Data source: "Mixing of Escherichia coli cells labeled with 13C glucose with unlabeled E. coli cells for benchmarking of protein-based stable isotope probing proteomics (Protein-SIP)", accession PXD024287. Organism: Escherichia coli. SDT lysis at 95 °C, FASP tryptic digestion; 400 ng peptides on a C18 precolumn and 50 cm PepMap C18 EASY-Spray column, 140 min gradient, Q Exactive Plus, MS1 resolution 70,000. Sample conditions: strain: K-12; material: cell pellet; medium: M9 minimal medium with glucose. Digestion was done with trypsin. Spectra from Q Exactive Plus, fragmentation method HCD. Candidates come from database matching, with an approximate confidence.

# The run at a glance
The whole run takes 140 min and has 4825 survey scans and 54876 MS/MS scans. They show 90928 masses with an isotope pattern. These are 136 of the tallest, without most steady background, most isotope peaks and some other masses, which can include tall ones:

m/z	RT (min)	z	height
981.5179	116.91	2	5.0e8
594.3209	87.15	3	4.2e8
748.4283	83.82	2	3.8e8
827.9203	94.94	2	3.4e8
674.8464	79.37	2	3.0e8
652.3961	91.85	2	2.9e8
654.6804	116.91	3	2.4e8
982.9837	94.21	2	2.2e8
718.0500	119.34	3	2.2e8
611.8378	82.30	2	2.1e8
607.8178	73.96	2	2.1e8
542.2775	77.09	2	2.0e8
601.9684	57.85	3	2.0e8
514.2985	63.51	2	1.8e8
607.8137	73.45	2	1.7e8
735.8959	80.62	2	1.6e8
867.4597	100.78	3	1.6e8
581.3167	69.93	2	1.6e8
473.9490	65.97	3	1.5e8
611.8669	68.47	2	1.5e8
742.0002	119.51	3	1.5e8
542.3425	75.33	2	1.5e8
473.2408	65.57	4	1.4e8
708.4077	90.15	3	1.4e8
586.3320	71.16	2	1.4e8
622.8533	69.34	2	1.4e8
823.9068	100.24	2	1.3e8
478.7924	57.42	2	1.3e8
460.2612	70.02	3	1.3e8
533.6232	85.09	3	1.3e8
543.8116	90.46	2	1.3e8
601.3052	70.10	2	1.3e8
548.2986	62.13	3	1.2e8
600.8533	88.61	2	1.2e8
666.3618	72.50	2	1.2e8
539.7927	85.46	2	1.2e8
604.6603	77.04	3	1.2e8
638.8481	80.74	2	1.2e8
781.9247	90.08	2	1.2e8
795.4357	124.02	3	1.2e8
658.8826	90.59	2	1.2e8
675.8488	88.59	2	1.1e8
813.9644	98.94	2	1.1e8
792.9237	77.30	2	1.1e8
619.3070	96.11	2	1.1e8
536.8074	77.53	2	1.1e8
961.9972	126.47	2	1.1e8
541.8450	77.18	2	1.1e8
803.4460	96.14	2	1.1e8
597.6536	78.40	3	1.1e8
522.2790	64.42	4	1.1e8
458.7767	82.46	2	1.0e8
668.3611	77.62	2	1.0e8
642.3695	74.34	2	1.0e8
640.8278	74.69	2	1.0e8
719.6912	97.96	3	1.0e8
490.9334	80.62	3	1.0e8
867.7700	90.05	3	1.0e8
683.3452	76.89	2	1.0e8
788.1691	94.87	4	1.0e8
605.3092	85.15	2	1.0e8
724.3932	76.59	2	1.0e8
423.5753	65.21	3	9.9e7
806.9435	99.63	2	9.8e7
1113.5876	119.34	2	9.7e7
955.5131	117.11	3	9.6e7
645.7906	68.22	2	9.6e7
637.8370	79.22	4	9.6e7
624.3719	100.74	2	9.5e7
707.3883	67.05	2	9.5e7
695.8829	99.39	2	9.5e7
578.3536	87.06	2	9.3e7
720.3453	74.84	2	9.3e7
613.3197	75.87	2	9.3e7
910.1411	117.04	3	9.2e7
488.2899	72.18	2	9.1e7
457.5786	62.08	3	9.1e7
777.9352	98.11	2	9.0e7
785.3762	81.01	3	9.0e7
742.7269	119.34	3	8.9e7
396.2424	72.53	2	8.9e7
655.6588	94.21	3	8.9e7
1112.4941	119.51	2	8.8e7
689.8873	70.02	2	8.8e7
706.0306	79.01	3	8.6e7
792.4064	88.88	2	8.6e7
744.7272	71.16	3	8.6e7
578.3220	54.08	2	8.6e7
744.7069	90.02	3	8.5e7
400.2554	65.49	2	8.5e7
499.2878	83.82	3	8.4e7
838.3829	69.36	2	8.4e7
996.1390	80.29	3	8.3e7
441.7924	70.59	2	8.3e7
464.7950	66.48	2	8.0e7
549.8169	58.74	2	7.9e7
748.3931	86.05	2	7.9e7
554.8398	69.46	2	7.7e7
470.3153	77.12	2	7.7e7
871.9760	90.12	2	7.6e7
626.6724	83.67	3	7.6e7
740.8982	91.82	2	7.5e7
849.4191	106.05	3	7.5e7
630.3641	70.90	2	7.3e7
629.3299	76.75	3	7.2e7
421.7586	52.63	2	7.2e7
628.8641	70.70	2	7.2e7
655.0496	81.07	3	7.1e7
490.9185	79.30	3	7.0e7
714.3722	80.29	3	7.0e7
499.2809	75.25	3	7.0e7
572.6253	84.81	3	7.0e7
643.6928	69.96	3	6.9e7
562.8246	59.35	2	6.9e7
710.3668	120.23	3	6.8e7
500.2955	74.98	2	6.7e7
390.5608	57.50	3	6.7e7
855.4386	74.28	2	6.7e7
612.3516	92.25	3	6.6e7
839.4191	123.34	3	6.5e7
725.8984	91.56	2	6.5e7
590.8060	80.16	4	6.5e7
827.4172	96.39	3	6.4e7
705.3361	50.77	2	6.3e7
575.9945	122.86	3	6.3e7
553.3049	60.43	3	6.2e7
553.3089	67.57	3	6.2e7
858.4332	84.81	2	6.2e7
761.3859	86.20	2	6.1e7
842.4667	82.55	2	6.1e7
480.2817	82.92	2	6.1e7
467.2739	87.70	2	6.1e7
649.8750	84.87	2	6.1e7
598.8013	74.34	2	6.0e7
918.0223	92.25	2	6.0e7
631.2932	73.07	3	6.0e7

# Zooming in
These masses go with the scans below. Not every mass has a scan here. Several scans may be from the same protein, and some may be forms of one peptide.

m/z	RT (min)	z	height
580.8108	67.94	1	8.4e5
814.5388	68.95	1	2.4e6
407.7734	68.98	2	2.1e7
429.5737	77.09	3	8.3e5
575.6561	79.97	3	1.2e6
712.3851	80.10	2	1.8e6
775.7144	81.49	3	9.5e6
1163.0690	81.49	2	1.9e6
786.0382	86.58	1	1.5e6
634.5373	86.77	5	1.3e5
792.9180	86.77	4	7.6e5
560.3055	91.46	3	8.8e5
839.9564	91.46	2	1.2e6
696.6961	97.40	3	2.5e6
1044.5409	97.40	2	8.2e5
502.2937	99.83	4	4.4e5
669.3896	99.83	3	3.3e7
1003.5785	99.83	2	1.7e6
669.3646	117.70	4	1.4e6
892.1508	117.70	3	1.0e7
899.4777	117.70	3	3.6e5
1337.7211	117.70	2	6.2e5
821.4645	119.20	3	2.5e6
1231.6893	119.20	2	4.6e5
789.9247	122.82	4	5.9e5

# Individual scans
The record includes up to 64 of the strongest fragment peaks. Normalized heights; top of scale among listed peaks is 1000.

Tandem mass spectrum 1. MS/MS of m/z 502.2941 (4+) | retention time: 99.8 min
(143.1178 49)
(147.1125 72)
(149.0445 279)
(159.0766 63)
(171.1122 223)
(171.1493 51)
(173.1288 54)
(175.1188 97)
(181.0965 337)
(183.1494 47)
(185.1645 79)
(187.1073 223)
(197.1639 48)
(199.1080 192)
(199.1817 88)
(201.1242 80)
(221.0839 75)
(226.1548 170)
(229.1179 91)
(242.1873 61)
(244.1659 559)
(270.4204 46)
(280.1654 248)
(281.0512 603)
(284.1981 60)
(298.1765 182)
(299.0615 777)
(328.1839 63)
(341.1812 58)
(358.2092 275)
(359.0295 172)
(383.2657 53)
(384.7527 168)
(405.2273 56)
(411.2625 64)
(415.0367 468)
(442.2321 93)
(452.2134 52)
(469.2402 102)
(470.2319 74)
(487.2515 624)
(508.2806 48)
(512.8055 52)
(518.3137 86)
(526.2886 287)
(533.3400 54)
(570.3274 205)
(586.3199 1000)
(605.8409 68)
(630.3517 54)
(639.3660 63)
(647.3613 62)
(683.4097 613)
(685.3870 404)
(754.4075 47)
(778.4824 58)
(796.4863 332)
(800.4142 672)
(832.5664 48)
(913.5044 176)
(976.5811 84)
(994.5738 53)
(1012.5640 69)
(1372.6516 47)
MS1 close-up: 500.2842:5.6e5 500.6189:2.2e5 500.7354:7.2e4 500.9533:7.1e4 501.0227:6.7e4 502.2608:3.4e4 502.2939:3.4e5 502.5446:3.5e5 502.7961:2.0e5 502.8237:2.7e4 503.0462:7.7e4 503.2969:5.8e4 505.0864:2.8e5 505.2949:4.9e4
Ranking: {"LKDGVGLLPTVLDVVENPK": "99%"}
Source protein: D-methionine-binding lipoprotein MetQ (metQ, P28635)
Identified fragments:
586.32 y5
800.41 y7
487.25 y4
683.41 b7
244.17 y2
685.39 y6
796.49 b8
526.29 PTVLD internal
358.21 y3
280.17 PTV-H2O internal
171.11 GL internal
570.33 b6
199.11 b4-NH3++
298.18 PTV internal
913.50 y8
226.15 y2-H2O
469.24 y4-H2O
442.23 VVEN internal
229.12 LD internal
976.58 b10-H2O
201.12 TV internal
470.23 y4-NH3
147.11 y1
1012.56 y9
605.84 y11++
411.26 LPTV internal
242.19 b2
284.20 GLL internal
778.48 b8-H2O
341.18 y3-NH3
173.13 TV-CO internal
383.27 VGLL internal
143.12 GL-CO internal

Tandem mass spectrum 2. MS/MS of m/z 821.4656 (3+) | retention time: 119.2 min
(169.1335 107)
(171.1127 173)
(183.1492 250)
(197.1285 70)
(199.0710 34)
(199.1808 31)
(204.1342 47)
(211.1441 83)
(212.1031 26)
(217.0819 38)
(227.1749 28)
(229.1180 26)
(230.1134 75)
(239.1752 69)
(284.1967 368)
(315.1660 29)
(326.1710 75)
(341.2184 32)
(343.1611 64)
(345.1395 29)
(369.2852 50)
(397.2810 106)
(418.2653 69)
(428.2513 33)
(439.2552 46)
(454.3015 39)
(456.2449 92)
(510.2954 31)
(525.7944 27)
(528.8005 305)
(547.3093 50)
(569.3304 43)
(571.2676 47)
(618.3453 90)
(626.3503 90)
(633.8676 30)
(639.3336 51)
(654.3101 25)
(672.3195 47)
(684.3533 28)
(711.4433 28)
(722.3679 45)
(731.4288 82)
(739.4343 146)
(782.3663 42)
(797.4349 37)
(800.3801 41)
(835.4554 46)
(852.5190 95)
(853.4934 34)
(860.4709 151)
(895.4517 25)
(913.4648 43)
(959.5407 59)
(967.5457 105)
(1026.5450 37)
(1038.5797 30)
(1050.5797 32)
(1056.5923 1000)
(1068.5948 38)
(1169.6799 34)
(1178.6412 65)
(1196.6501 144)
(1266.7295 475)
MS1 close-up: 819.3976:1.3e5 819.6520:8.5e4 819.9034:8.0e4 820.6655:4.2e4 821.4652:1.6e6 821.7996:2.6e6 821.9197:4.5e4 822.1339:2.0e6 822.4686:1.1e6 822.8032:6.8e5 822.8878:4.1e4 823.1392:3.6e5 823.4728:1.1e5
Ranking: {"AVLLGGDILDTQPLPVELAETLGK": "99%"}
Source protein: D-2-hydroxyglutarate dehydrogenase (ydiJ, P77748)
Identified fragments:
1056.59 y10
1266.73 y12
284.20 b3
528.80 y10++
183.15 PL-CO internal
171.11 b2
860.47 y8
739.43 b8
1196.65 b12
169.13 PV-CO internal
397.28 b4
967.55 b10
852.52 b9
626.35 b7
618.35 y6
211.14 PL internal
731.43 y7
230.11 TQ internal
326.17 PVE internal
197.13 PV internal
418.27 y4
1178.64 b12-H2O
343.16 LGGD internal
959.54 y9
639.33 PVELAE internal
369.29 a4
547.31 y5
204.13 y2
439.26 LPVE internal
454.30 b5
1068.59 b11
217.08 DT internal
1169.68 y11
199.07 DT-H2O internal
1050.58 b11-H2O
341.22 LLGG internal
510.30 PVELA internal
199.18 LL-CO internal
1038.58 y10-H2O
633.87 y12++
345.14 DTQ internal
227.17 LL internal
711.44 a8
229.12 DI internal
212.10 TQ-H2O internal

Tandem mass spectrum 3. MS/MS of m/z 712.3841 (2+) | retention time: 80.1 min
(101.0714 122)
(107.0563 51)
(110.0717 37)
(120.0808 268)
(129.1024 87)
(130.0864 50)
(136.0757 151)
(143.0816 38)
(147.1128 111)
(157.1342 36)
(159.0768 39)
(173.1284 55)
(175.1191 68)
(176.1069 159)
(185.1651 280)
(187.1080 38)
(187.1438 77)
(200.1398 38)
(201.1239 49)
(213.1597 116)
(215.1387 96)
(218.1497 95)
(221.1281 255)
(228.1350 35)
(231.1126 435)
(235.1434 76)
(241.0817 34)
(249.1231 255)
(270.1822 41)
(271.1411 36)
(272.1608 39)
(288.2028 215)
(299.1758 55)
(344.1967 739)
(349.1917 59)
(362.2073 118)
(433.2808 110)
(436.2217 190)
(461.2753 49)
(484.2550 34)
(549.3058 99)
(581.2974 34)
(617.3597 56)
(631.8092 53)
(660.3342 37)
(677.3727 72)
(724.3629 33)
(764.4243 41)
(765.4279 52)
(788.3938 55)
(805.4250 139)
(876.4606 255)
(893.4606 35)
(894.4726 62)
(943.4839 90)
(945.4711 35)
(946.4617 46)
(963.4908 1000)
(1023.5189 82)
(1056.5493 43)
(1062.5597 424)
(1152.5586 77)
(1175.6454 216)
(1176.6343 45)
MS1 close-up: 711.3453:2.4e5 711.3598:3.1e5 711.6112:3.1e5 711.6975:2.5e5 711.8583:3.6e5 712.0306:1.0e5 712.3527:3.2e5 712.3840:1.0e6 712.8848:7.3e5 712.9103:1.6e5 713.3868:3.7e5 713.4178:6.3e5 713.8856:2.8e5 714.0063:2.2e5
Ranking: {"FTLVSAQQLSMAK": "99%"}
Source protein: Penicillin-binding protein activator LpoB (lpoB, P0AB39)
Identified fragments:
963.49 y9
344.20 b3-H2O
231.11 b2-H2O
1062.56 y10
185.17 LV-CO internal
120.08 imm(F)
876.46 y8
249.12 b2
221.13 a2
1175.65 y11
436.22 y4
805.43 y7
101.07 imm(Q)
362.21 b3
213.16 LV internal
147.11 y1
433.28 a4
549.31 y5
215.14 TL internal
218.15 y2
129.10 y1-H2O
187.14 TL-CO internal
349.19 y3
788.39 y7-NH3
130.09 y1-NH3
461.28 b4
201.12 y2-NH3
946.46 y9-NH3
159.08 SA internal
200.14 y2-H2O
187.11 VS internal
660.33 y6-NH3

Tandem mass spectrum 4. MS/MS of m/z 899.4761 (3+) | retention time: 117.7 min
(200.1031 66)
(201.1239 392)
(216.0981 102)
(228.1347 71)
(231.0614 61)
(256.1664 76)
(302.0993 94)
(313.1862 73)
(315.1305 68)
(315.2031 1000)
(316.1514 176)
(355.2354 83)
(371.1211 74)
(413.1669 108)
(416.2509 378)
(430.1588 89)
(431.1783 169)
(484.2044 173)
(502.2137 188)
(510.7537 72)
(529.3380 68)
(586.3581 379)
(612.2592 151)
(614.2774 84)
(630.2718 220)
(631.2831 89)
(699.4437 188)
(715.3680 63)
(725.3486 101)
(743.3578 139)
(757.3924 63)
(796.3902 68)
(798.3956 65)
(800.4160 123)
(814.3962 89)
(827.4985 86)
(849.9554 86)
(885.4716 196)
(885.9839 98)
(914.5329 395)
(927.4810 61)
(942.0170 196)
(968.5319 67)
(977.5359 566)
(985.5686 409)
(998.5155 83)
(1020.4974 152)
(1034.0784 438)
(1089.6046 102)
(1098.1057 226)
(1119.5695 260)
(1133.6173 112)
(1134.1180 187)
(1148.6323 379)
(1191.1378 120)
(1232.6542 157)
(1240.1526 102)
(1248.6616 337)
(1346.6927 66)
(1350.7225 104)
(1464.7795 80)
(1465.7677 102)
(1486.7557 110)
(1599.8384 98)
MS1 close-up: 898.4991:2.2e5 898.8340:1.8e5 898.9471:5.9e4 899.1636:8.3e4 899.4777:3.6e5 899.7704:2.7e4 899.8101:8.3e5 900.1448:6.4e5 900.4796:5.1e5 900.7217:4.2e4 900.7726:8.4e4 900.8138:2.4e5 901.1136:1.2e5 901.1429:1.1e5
Ranking: unknown

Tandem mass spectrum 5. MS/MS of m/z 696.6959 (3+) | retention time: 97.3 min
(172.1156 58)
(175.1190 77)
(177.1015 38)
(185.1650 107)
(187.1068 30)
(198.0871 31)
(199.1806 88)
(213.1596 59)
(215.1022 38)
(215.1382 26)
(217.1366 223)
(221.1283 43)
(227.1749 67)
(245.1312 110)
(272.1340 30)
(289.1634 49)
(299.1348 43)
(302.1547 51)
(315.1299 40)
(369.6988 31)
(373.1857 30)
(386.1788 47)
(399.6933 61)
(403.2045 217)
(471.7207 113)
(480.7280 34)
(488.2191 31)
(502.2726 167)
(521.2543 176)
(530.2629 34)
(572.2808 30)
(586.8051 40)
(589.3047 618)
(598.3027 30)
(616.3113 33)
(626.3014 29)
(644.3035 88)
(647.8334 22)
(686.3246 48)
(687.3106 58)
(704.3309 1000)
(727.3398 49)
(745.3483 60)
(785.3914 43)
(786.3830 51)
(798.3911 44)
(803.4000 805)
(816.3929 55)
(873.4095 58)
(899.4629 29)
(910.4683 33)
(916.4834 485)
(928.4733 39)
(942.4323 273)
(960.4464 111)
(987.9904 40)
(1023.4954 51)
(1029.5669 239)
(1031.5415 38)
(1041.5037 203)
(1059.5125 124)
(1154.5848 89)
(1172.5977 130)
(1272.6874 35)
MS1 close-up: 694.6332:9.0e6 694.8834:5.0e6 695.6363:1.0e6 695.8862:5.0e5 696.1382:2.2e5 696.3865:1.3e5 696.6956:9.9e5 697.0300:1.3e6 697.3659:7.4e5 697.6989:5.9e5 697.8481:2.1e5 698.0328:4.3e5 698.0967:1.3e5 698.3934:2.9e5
Ranking: {"MLGADGVTAGSVLLVDSVNNR": "99%"}
Source protein: Penicillin-binding protein activator LpoB (lpoB, P0AB39)
Identified fragments:
704.33 y6
803.40 y7
589.30 y5
916.48 y8
942.43 b11-H2O
1029.57 y9
217.14 a2
403.20 y3
1041.50 b12-H2O
502.27 y4
1172.60 b13
1059.51 b12
960.45 b11
245.13 b2
185.17 VL-CO internal
1154.58 b13-H2O
199.18 LL-CO internal
644.30 b7
175.12 y1
227.17 LL internal
745.35 b8
213.16 VL internal
873.41 b10
687.31 y6-NH3
816.39 b9
302.15 b3
289.16 y2
727.34 b8-H2O
686.32 y6-H2O
386.18 y3-NH3
785.39 y7-H2O
215.10 VD internal
1272.69 y12
616.31 a7
488.22 b5
373.19 b4
187.11 SV internal
272.13 y2-NH3
572.28 y5-NH3
899.46 y8-NH3
626.30 b7-H2O

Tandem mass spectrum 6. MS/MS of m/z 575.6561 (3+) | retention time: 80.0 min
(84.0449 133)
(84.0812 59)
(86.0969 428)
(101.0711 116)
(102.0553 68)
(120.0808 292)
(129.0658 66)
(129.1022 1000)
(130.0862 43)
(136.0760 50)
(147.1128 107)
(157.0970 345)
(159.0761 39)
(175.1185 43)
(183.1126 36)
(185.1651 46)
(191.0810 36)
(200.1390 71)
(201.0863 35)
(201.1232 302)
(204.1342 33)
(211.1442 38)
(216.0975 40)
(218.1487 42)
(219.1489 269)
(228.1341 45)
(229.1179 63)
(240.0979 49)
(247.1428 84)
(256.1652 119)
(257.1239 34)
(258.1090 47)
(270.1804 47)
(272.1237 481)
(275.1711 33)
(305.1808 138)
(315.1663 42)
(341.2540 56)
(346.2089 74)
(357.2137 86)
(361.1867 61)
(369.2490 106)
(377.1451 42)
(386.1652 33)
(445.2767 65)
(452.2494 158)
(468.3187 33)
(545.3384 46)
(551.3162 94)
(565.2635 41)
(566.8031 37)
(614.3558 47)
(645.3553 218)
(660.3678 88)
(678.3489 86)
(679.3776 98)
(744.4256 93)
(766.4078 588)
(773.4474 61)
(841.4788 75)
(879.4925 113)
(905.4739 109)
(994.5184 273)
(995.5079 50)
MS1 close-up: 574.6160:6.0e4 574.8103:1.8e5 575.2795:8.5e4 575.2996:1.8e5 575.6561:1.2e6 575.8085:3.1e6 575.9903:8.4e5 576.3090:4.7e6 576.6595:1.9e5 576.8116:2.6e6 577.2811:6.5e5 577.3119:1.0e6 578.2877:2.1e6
Ranking: {"VGVIVGAEQQVAEVAQK": "99%"}
Source protein: D-methionine-binding lipoprotein MetQ (metQ, P28635)
Identified fragments:
129.10 a2
86.10 imm(L/I)
157.10 b2
645.36 y6
84.04 imm(E-H2O)
256.17 b3
101.07 imm(Q)
147.11 y1
369.25 b4
744.43 y7
346.21 y3
102.06 imm(E)
445.28 y4
84.08 imm(K-NH3)
341.25 a4
240.10 GAE-H2O internal
258.11 GAE internal
270.18 GVI internal
228.13 VGA internal
130.09 y1-NH3
275.17 y2
386.17 EQQ internal
468.32 b5
Further peaks fit a co-eluting peptide: FVNILM[Oxidation]VDGK, charge 2, m/z 576.31; its peaks: y2 204.13, b2 247.14, b3 361.19, y5 565.26, y6 678.35, y8 905.47

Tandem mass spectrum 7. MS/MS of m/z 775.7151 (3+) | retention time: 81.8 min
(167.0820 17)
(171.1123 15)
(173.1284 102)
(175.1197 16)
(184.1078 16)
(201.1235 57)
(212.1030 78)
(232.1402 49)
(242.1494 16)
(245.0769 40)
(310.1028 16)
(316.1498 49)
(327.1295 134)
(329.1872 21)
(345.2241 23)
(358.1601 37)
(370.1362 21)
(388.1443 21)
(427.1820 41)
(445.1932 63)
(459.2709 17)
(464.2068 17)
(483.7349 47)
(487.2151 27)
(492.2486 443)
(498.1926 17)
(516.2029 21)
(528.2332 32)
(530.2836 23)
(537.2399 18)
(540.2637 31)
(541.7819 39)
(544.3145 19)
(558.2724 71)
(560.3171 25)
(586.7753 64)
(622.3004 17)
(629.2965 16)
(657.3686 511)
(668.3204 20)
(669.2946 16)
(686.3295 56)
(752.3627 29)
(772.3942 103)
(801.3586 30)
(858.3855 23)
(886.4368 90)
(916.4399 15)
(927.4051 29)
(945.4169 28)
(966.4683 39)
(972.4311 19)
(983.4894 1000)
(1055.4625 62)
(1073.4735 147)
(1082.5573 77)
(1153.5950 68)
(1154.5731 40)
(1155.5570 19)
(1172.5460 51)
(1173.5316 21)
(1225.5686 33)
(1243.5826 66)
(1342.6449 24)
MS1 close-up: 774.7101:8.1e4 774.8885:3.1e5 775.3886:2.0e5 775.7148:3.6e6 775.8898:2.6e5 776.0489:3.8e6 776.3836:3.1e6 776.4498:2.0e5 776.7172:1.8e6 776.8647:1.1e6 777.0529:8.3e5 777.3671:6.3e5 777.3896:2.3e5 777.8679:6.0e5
Ranking: {"SLDELQDGSQVAVPNDPTNLGR": "99%"}
Source protein: D-methionine-binding lipoprotein MetQ (metQ, P28635)
Identified fragments:
983.49 y9
657.37 y6
492.25 y9++
1073.47 b10
327.13 PND internal
772.39 y7
173.13 a2
886.44 y8
212.10 PN internal
1082.56 y10
558.27 b5
1153.60 y11
1243.58 b12
445.19 b4
1055.46 b10-H2O
201.12 b2
686.33 b6
1172.55 b11
232.14 y2
316.15 b3
483.73 y9-NH3++
427.18 b4-H2O
245.08 DE internal
541.78 y10++
966.47 y9-NH3
358.16 LDE internal
1225.57 b12-H2O
540.26 b5-H2O
801.36 b7
927.41 b9-H2O
945.42 b9
560.32 y5
1342.64 b13
345.22 y3
858.39 b8
530.28 a5
329.19 y6++
388.14 QDGS internal
668.32 b6-H2O
459.27 y4
175.12 y1
242.15 LQ internal
184.11 PN-CO internal
171.11 VA internal

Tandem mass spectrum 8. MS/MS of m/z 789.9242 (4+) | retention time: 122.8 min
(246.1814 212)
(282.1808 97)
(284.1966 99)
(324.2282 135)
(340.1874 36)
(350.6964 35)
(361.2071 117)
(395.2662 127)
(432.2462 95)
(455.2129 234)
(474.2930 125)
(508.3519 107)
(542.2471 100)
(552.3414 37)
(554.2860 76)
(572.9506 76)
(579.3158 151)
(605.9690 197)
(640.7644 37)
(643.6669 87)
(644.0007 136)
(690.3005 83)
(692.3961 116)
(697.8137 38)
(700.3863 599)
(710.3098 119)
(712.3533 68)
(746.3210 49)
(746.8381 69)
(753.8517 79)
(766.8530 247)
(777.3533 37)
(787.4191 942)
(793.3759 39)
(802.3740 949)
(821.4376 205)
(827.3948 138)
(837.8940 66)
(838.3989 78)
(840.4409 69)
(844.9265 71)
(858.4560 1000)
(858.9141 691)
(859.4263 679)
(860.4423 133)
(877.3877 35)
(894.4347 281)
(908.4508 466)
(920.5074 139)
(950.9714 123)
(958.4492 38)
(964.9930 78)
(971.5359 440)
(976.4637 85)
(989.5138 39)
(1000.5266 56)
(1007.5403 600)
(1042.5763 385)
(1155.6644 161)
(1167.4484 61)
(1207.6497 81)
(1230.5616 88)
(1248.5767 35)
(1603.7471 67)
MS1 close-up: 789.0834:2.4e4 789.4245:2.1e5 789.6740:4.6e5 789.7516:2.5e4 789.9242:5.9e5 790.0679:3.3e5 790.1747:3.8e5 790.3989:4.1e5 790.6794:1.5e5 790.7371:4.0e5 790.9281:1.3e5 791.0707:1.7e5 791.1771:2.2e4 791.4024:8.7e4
Ranking: {"ALPILLDC[Carbamidomethyl]DPGHDDAIAIVLALASPELDVK via the M+2 peak": "99%"}
Source protein: Pyrimidine-specific ribonucleoside hydrolase RihA (rihA, Q8XBL8)
Identified fragments:
858.46 y8
802.37 b15++
787.42 y7
858.91 b16++
700.39 y6
971.54 y9
1042.58 y10
894.43 b17++
766.85 b14++
455.21 PELD internal
246.18 y2
1155.66 y11
324.23 LPI internal
395.27 b4
474.29 y4
950.97 b18++
361.21 y3
508.35 b5
284.20 AIV internal
282.18 b3
840.44 y8-H2O
1603.75 b15
793.38 b15-H2O++
552.34 PILLD internal
340.19 PEL internal
350.70 y6++

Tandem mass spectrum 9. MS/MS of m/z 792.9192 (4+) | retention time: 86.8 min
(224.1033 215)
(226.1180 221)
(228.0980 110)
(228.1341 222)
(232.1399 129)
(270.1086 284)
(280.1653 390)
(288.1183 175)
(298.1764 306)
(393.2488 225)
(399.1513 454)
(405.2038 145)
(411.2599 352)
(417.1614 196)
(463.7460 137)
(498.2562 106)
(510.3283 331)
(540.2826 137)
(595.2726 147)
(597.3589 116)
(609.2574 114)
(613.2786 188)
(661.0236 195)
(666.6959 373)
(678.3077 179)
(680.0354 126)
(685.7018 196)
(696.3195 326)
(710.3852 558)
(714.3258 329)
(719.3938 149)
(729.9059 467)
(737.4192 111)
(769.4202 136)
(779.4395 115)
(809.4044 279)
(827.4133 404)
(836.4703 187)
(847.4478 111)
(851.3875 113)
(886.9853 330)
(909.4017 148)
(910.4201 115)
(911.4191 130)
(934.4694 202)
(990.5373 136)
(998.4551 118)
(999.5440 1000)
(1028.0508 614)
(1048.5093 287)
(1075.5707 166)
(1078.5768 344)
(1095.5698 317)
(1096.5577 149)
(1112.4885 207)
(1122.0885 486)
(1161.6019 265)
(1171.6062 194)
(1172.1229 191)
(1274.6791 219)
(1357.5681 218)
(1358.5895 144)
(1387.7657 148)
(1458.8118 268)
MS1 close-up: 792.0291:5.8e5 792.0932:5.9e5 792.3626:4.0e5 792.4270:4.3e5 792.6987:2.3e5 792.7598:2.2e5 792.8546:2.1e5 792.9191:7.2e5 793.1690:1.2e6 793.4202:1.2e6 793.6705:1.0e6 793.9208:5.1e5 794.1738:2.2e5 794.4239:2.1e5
Ranking: {"ESAEPVTIVSTGPQTNVALLLNSHPELHSK": "99%"}
Source protein: Pyrimidine-specific ribonucleoside hydrolase RihA (rihA, Q8XBL8)
Identified fragments:
999.54 y18++
1028.05 y19++
710.39 y6
1122.09 y21++
729.91 y13++
399.15 b4-H2O
827.41 b8
280.17 PVT-H2O internal
666.70 y18+++
411.26 PVTI internal
1078.58 y20++
510.33 PVTIV internal
886.99 y16++
714.33 b7
696.32 b7-H2O
298.18 PVT internal
1048.51 y9
270.11 b3-H2O
809.40 b8-H2O
1458.81 y13
1161.60 y10
228.13 LN internal
226.12 PQ internal
1274.68 y11
934.47 y8
685.70 y19+++
417.16 b4
613.28 b6
836.47 y15++
288.12 b3
1096.56 b11-H2O
719.39 y20+++
1387.77 y12
595.27 b6-H2O
990.54 y18-H2O++
597.36 PVTIVS internal
779.44 y14++
847.45 y7

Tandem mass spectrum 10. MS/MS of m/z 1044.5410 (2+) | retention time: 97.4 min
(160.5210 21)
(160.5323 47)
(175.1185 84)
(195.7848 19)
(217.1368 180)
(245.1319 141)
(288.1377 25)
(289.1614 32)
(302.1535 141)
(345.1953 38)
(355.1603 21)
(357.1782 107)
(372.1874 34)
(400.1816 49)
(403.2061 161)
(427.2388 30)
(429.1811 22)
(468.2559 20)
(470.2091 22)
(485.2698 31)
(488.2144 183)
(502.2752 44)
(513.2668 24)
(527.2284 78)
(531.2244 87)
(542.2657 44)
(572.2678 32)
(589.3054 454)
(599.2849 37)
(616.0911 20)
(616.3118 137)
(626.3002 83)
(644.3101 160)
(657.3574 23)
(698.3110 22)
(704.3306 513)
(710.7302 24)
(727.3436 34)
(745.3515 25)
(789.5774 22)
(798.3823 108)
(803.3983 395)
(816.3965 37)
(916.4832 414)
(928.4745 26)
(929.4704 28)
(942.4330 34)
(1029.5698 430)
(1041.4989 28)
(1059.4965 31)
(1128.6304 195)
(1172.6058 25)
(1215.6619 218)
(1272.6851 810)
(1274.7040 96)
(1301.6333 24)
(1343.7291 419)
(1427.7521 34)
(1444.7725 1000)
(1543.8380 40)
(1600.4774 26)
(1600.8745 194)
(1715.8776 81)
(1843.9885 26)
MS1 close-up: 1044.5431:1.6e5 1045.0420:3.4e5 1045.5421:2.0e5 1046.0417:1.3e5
The same neutral mass as scan 5, at another charge and at about the same time. Shared peaks include that scan's y3, y4, y5, y6, y7, y8, y9 and y12.
Ranking: {"MLGADGVTAGSVLLVDSVNNR": "99%"}
Source protein: Penicillin-binding protein activator LpoB (lpoB, P0AB39)
Identified fragments:
1444.77 y14
1272.69 y12
704.33 y6
589.31 y5
1029.57 y9
1343.73 y13
916.48 y8
803.40 y7
1215.66 y11
1128.63 y10
1600.87 y16
488.21 b5
217.14 a2
403.21 y3
644.31 b7
245.13 b2
302.15 b3
616.31 a7
798.38 b9-H2O
357.18 LGAD internal
175.12 y1
626.30 b7-H2O
1715.88 y17
527.23 b6-H2O
502.28 y4
1543.84 y15
816.40 b9
942.43 b11-H2O
727.34 b8-H2O
1427.75 y14-NH3
572.27 y5-NH3
289.16 y2
1059.50 b12
1041.50 b12-H2O
1172.61 b13
745.35 b8
470.21 b5-H2O

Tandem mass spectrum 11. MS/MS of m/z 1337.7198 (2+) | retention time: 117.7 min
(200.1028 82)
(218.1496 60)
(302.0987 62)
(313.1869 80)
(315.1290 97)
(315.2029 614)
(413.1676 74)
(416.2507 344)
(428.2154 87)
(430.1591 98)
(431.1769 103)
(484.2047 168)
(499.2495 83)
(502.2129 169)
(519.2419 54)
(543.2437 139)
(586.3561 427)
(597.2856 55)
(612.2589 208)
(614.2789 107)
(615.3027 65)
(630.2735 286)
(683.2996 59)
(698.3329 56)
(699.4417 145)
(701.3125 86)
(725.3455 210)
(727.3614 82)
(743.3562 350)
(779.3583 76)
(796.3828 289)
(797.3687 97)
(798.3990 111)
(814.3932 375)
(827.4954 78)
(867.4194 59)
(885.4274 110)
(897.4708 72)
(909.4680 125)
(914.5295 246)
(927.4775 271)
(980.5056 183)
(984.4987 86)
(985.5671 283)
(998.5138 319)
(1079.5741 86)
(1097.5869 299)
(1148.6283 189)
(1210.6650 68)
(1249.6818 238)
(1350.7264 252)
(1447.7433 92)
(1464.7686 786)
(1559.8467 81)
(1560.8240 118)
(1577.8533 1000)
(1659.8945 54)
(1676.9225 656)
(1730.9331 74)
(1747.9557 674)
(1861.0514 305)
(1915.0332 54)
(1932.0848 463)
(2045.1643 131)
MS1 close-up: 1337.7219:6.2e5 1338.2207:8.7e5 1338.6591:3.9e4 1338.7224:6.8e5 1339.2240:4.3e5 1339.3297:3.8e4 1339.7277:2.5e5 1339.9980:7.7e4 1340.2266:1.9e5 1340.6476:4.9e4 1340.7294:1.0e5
Ranking: {"SLDDAQIALAVINTTYASQIGLTPAK": "99%"}
Source protein: D-methionine-binding lipoprotein MetQ (metQ, P28635)
Identified fragments:
1577.85 y15
1464.77 y14
1747.96 y17
1676.92 y16
315.20 y3
1932.08 y19
586.36 y6
814.39 b8
743.36 b7
416.25 y4
998.51 b10
1861.05 y18
1097.59 b11
796.38 b8-H2O
630.27 b6
985.57 y10
927.48 b9
1350.73 y13
914.53 y9
1249.68 y12
725.35 b7-H2O
612.26 b6-H2O
1148.63 y11
980.51 b10-H2O
502.21 b5
484.20 b5-H2O
699.44 y7
2045.16 y20
909.47 b9-H2O
1560.82 y15-NH3
431.18 b4
430.16 DDAQ internal
797.37 b8-NH3
315.13 DAQ internal
1447.74 y14-NH3
428.22 DAQI internal
1079.57 b11-H2O
200.10 AQ internal
1559.85 y15-H2O
313.19 AQI internal
827.50 y8
413.17 b4-H2O
1730.93 y17-NH3
1210.67 b12
302.10 DDA internal
218.15 y2
1659.89 y16-NH3

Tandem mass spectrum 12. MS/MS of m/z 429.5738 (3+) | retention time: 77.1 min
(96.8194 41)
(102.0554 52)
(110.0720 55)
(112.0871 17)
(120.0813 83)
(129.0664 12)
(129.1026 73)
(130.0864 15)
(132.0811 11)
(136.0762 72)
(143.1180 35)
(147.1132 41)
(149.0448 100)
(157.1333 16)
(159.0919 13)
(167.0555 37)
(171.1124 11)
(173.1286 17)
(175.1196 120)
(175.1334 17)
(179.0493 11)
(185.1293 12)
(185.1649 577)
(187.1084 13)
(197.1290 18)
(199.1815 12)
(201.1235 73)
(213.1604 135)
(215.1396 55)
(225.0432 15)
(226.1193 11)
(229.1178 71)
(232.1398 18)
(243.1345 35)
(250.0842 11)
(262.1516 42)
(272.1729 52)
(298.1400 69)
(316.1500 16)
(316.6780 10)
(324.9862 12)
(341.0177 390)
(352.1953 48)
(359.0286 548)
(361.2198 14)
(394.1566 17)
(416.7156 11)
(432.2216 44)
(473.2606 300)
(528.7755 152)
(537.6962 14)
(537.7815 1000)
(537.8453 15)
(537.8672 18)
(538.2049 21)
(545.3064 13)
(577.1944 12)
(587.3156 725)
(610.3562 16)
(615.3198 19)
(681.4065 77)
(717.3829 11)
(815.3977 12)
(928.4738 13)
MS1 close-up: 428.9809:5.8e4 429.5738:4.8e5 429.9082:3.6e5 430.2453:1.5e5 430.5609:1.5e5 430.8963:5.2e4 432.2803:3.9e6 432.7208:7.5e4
Ranking: {"IVELEAPQLPR with a sodium ion in place of a proton (+21.982 Da); the site is not settled": "90%"}
Source protein: D-methionine-binding lipoprotein MetQ (metQ, P28635)
Identified fragments:
537.78 y9++
587.32 y10++
185.16 a2
473.26 y8++
528.78 y9-H2O++
213.16 b2
175.12 y1
681.41 y6
201.12 VE-CO internal
229.12 VE internal
215.14 EL-CO internal
272.17 y2
102.06 imm(E)
243.13 EL internal
112.09 imm(R-NH3)
394.16 ELE[Cation:Na] internal
928.47 y8-NH3
815.40 y7-NH3
226.12 PQ internal
416.72 y7++

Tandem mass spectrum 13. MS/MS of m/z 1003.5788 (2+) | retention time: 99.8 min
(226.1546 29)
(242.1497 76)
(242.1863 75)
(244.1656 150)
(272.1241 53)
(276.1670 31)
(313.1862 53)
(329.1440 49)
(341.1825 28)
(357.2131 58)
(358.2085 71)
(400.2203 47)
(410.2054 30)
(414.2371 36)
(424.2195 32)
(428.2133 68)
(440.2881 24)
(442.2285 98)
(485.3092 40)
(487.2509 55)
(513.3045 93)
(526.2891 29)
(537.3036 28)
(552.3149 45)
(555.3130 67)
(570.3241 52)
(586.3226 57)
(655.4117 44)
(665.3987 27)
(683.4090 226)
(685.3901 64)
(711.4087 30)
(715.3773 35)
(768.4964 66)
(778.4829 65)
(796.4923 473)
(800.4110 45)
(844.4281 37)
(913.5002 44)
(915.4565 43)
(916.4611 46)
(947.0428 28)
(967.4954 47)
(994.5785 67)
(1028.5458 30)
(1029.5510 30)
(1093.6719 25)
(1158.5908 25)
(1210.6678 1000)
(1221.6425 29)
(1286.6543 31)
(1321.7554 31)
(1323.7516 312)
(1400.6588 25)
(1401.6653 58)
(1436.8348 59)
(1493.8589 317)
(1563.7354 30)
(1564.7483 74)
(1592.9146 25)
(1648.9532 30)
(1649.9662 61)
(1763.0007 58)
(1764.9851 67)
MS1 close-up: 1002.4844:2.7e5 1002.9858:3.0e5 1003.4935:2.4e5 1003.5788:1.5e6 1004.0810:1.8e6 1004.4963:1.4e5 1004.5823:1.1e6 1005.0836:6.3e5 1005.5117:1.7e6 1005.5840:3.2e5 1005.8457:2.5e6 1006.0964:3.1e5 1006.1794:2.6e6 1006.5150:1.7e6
Same neutral mass as scan 1, at another charge and at about the same time. Shared peaks include that scan's b8, y2, y3, y4, y5, y6, y7 and y8.
Ranking: {"LKDGVGLLPTVLDVVENPK": "99%"}
Source protein: D-methionine-binding lipoprotein MetQ (metQ, P28635)
Identified fragments:
1210.67 y11
796.49 b8
1493.86 y14
1323.75 y12
683.41 b7
244.17 y2
442.23 VVEN internal
513.30 b5
242.19 b2
358.21 y3
1764.99 y17
768.50 a8
778.48 b8-H2O
685.39 y6
1436.83 y13
1763.00 b17
357.21 b3
586.32 y5
487.25 y4
272.12 DGV internal
570.32 b6
329.14 DGVG internal
400.22 KDGV internal
552.31 b6-H2O
800.41 y7
913.50 y8
655.41 a7
485.31 a5
414.24 b4
1648.95 b16
526.29 PTVLD internal
226.15 y2-H2O
947.04 y18++
341.18 y3-NH3
665.40 b7-H2O
1592.91 y15
1093.67 b11

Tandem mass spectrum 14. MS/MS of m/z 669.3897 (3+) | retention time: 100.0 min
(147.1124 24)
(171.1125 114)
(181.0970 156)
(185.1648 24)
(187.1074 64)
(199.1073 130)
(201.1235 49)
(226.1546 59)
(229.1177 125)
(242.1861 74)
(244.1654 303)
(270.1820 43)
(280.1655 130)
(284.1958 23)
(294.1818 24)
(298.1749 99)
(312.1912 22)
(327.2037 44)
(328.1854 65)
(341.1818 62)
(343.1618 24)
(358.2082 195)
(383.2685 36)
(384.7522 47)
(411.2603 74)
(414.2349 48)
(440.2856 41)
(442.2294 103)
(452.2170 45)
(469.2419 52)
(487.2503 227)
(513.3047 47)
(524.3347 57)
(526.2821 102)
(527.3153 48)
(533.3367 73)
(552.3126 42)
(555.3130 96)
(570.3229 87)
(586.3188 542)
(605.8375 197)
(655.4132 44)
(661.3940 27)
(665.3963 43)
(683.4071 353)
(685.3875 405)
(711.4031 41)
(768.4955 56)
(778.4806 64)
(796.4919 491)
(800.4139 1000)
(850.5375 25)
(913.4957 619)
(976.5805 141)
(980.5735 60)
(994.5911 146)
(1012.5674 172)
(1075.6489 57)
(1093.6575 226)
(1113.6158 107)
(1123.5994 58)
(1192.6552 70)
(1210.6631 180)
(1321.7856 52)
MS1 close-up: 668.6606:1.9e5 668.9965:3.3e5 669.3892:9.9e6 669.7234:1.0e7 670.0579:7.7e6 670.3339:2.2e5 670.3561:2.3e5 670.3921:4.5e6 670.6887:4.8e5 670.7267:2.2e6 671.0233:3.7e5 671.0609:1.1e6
The same neutral mass as scan 1, at another charge and at about the same time. Shared peaks include scan 1's y3, y4, y5, y6, y7, y8, y9 and y11++.
Ranking: {"LKDGVGLLPTVLDVVENPK": "99%"}
Source protein: D-methionine-binding lipoprotein MetQ (metQ, P28635)
Identified fragments:
800.41 y7
913.50 y8
586.32 y5
796.49 b8
685.39 y6
683.41 b7
244.17 y2
487.25 y4
1093.66 b11
605.84 y11++
358.21 y3
1210.66 y11
1012.57 y9
994.59 b10
976.58 b10-H2O
199.11 b4-NH3++
280.17 PTV-H2O internal
229.12 LD internal
171.11 GL internal
1113.62 y10
442.23 VVEN internal
298.17 PTV internal
570.32 b6
411.26 LPTV internal
242.19 b2
1192.66 y11-H2O
328.19 VLD internal
778.48 b8-H2O
341.18 y3-NH3
226.15 y2-H2O
1075.65 b11-H2O
768.50 a8
469.24 y4-H2O
201.12 TV internal
414.23 b4
513.30 b5
655.41 a7
327.20 GVGL internal
270.18 VGL internal
665.40 b7-H2O
552.31 b6-H2O
661.39 b13++
147.11 y1
294.18 LPT-H2O internal
343.16 VEN internal
284.20 GLL internal
312.19 LPT internal

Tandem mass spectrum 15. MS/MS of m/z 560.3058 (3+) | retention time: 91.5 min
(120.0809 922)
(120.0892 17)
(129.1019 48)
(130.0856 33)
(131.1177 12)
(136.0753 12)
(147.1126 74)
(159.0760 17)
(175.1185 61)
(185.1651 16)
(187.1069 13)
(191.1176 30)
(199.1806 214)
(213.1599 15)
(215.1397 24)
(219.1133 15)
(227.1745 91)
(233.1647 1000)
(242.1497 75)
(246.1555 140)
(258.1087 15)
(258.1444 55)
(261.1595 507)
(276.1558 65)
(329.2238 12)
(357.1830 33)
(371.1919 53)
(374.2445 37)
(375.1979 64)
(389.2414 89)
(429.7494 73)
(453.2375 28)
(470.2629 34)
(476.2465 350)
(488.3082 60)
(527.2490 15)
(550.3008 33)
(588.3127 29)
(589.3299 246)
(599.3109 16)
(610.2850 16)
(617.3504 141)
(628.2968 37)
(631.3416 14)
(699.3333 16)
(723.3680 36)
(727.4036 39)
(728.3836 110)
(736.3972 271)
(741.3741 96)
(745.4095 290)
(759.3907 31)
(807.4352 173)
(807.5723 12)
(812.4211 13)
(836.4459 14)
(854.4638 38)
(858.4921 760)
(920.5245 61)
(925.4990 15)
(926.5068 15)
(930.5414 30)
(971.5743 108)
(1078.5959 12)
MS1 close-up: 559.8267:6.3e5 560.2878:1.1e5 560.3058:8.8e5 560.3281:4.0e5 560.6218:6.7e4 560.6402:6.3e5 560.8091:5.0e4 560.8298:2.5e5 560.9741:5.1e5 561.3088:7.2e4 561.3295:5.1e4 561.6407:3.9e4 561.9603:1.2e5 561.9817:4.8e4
Ranking: {"ILTGSEGTLAFITEAR": "99%"}
Source protein: D-2-hydroxyglutarate dehydrogenase (ydiJ, P77748)
Identified fragments:
120.08 imm(F)
476.25 y4
736.40 y6
589.33 y5
199.18 a2
807.44 y7
246.16 y2
741.37 b8-H2O
227.17 b2
375.20 y3
920.52 y8
175.12 y1
854.46 b9-H2O
759.39 b8
191.12 AF-CO internal
215.14 LT internal
159.08 TG internal
219.11 AF internal
926.51 b10-H2O M+1
925.50 b10-H2O
1078.60 y10
Further peaks fit a co-eluting peptide: FLLQEVLEK, charge 2, m/z 559.83; its peaks: y1 147.11, b2 261.16, y2 276.16, b3 374.24, y3 389.24, y4 488.31, y5 617.35, b5 631.34, y6 745.41, y7 858.49, y8 971.57

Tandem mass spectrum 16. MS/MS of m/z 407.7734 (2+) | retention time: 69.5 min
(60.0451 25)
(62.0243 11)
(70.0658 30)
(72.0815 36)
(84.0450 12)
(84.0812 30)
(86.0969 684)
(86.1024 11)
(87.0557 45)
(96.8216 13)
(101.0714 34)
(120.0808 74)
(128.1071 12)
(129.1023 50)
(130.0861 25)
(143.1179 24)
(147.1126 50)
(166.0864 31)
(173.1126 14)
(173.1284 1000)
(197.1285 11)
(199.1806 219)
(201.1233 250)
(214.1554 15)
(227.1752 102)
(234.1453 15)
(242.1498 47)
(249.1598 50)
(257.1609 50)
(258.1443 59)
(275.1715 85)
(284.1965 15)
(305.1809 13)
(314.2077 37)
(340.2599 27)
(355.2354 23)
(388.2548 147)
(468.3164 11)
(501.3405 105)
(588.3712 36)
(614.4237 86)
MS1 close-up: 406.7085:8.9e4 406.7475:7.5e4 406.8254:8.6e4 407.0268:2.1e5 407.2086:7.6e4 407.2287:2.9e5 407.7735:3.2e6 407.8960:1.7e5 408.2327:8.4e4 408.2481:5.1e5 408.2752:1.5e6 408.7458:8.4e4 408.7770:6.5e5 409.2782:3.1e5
Ranking: {"SLLLLQK": "99%"}
Source protein: D-methionine-binding lipoprotein MetQ (metQ, P28635)
Identified fragments:
173.13 a2
86.10 imm(L/I)
201.12 b2
199.18 LL-CO internal
388.25 y3
501.34 y4
227.18 LL internal
614.42 y5
275.17 y2
258.14 y2-NH3
257.16 y2-H2O
147.11 y1
129.10 y1-H2O
242.15 LQ internal
314.21 b3
101.07 imm(Q)
84.08 imm(K-NH3)
340.26 LLL internal
130.09 y1-NH3
60.05 a1
355.24 LLQ internal
214.16 LQ-CO internal
84.05 imm(Q-NH3)
468.32 LLLQ internal

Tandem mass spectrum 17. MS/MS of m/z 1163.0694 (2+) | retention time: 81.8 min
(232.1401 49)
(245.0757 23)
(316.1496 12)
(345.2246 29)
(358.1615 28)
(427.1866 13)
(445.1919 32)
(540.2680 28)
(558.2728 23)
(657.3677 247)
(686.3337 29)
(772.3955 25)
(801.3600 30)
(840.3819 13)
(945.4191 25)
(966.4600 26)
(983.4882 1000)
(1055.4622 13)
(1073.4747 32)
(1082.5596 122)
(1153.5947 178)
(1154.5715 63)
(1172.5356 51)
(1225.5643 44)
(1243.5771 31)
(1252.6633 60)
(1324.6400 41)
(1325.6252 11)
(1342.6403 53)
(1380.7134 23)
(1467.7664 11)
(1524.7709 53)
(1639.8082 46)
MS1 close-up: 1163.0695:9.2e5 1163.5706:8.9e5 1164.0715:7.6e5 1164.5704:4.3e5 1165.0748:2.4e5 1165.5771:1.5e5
The same neutral mass as scan 7, in a different charge state and at about the same time. Recurring here: scan 7's b13, y2, y3, y6, y7, y9, y10 and y11.
Ranking: {"SLDELQDGSQVAVPNDPTNLGR": "99%"}
Source protein: D-methionine-binding lipoprotein MetQ (metQ, P28635)
Identified fragments:
983.49 y9
657.37 y6
1153.59 y11
1082.56 y10
1252.66 y12
1524.77 y15
1342.64 b13
1172.54 b11
232.14 y2
1639.81 y16
1225.56 b12-H2O
1324.64 b13-H2O
1073.47 b10
445.19 b4
1243.58 b12
801.36 b7
345.22 y3
686.33 b6
358.16 LDE internal
540.27 b5-H2O
966.46 y9-NH3
945.42 b9
772.40 y7
245.08 DE internal
558.27 b5
1380.71 y13
840.38 b8-H2O
427.19 b4-H2O
1055.46 b10-H2O
316.15 b3
1467.77 y14
1325.63 b13-NH3

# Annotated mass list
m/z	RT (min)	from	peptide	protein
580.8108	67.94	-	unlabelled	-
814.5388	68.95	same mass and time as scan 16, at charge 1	SLLLLQK	metQ
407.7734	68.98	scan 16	SLLLLQK	metQ
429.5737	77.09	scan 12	IVELEAPQLPR with a sodium ion in place of a proton (+21.982 Da) (unlocalised)	metQ
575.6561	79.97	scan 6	VGVIVGAEQQVAEVAQK	metQ
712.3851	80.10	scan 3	FTLVSAQQLSMAK	lpoB
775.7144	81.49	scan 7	SLDELQDGSQVAVPNDPTNLGR	metQ
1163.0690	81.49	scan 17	SLDELQDGSQVAVPNDPTNLGR	metQ
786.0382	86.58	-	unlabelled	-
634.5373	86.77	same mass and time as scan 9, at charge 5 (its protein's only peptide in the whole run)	ESAEPVTIVSTGPQTNVALLLNSHPELHSK	rihA (rests on one peptide)
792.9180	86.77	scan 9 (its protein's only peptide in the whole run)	ESAEPVTIVSTGPQTNVALLLNSHPELHSK	rihA (rests on one peptide)
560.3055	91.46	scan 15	ILTGSEGTLAFITEAR	ydiJ
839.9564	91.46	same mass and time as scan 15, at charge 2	ILTGSEGTLAFITEAR	ydiJ
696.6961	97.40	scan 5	MLGADGVTAGSVLLVDSVNNR	lpoB
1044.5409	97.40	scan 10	MLGADGVTAGSVLLVDSVNNR	lpoB
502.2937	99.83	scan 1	LKDGVGLLPTVLDVVENPK	metQ
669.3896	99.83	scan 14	LKDGVGLLPTVLDVVENPK	metQ
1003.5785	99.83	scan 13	LKDGVGLLPTVLDVVENPK	metQ
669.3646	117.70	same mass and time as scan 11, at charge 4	SLDDAQIALAVINTTYASQIGLTPAK	metQ
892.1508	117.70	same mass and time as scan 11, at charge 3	SLDDAQIALAVINTTYASQIGLTPAK	metQ
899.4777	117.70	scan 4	unlabelled	-
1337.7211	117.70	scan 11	SLDDAQIALAVINTTYASQIGLTPAK	metQ
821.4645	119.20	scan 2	AVLLGGDILDTQPLPVELAETLGK	ydiJ
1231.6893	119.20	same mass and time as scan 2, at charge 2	AVLLGGDILDTQPLPVELAETLGK	ydiJ
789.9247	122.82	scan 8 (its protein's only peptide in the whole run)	ALPILLDC[Carbamidomethyl]DPGHDDAIAIVLALASPELDVK via the M+2 peak	rihA (rests on one peptide)

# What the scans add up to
- Scans 1, 6, 7, 11, 12, 13, 14, 16 and 17: 6 peptides of D-methionine-binding lipoprotein MetQ (metQ, P28635). These scans cover residues 35-51, 123-151, 157-175 and 179-215 of its 271 residues.
- Scans 2 and 15: 2 peptides of D-2-hydroxyglutarate dehydrogenase (ydiJ, P77748). These scans cover residues 182-205 and 260-275 of its 1018 residues.
- Scans 3, 5 and 10: 2 peptides of Penicillin-binding protein activator LpoB (lpoB, P0AB39). These scans cover residues 91-111 and 135-147 of its 213 residues.
- Scans 8 and 9: 2 peptides of Pyrimidine-specific ribonucleoside hydrolase RihA (rihA, Q8XBL8). These scans cover residues 2-31 and 114-143 of its 311 residues.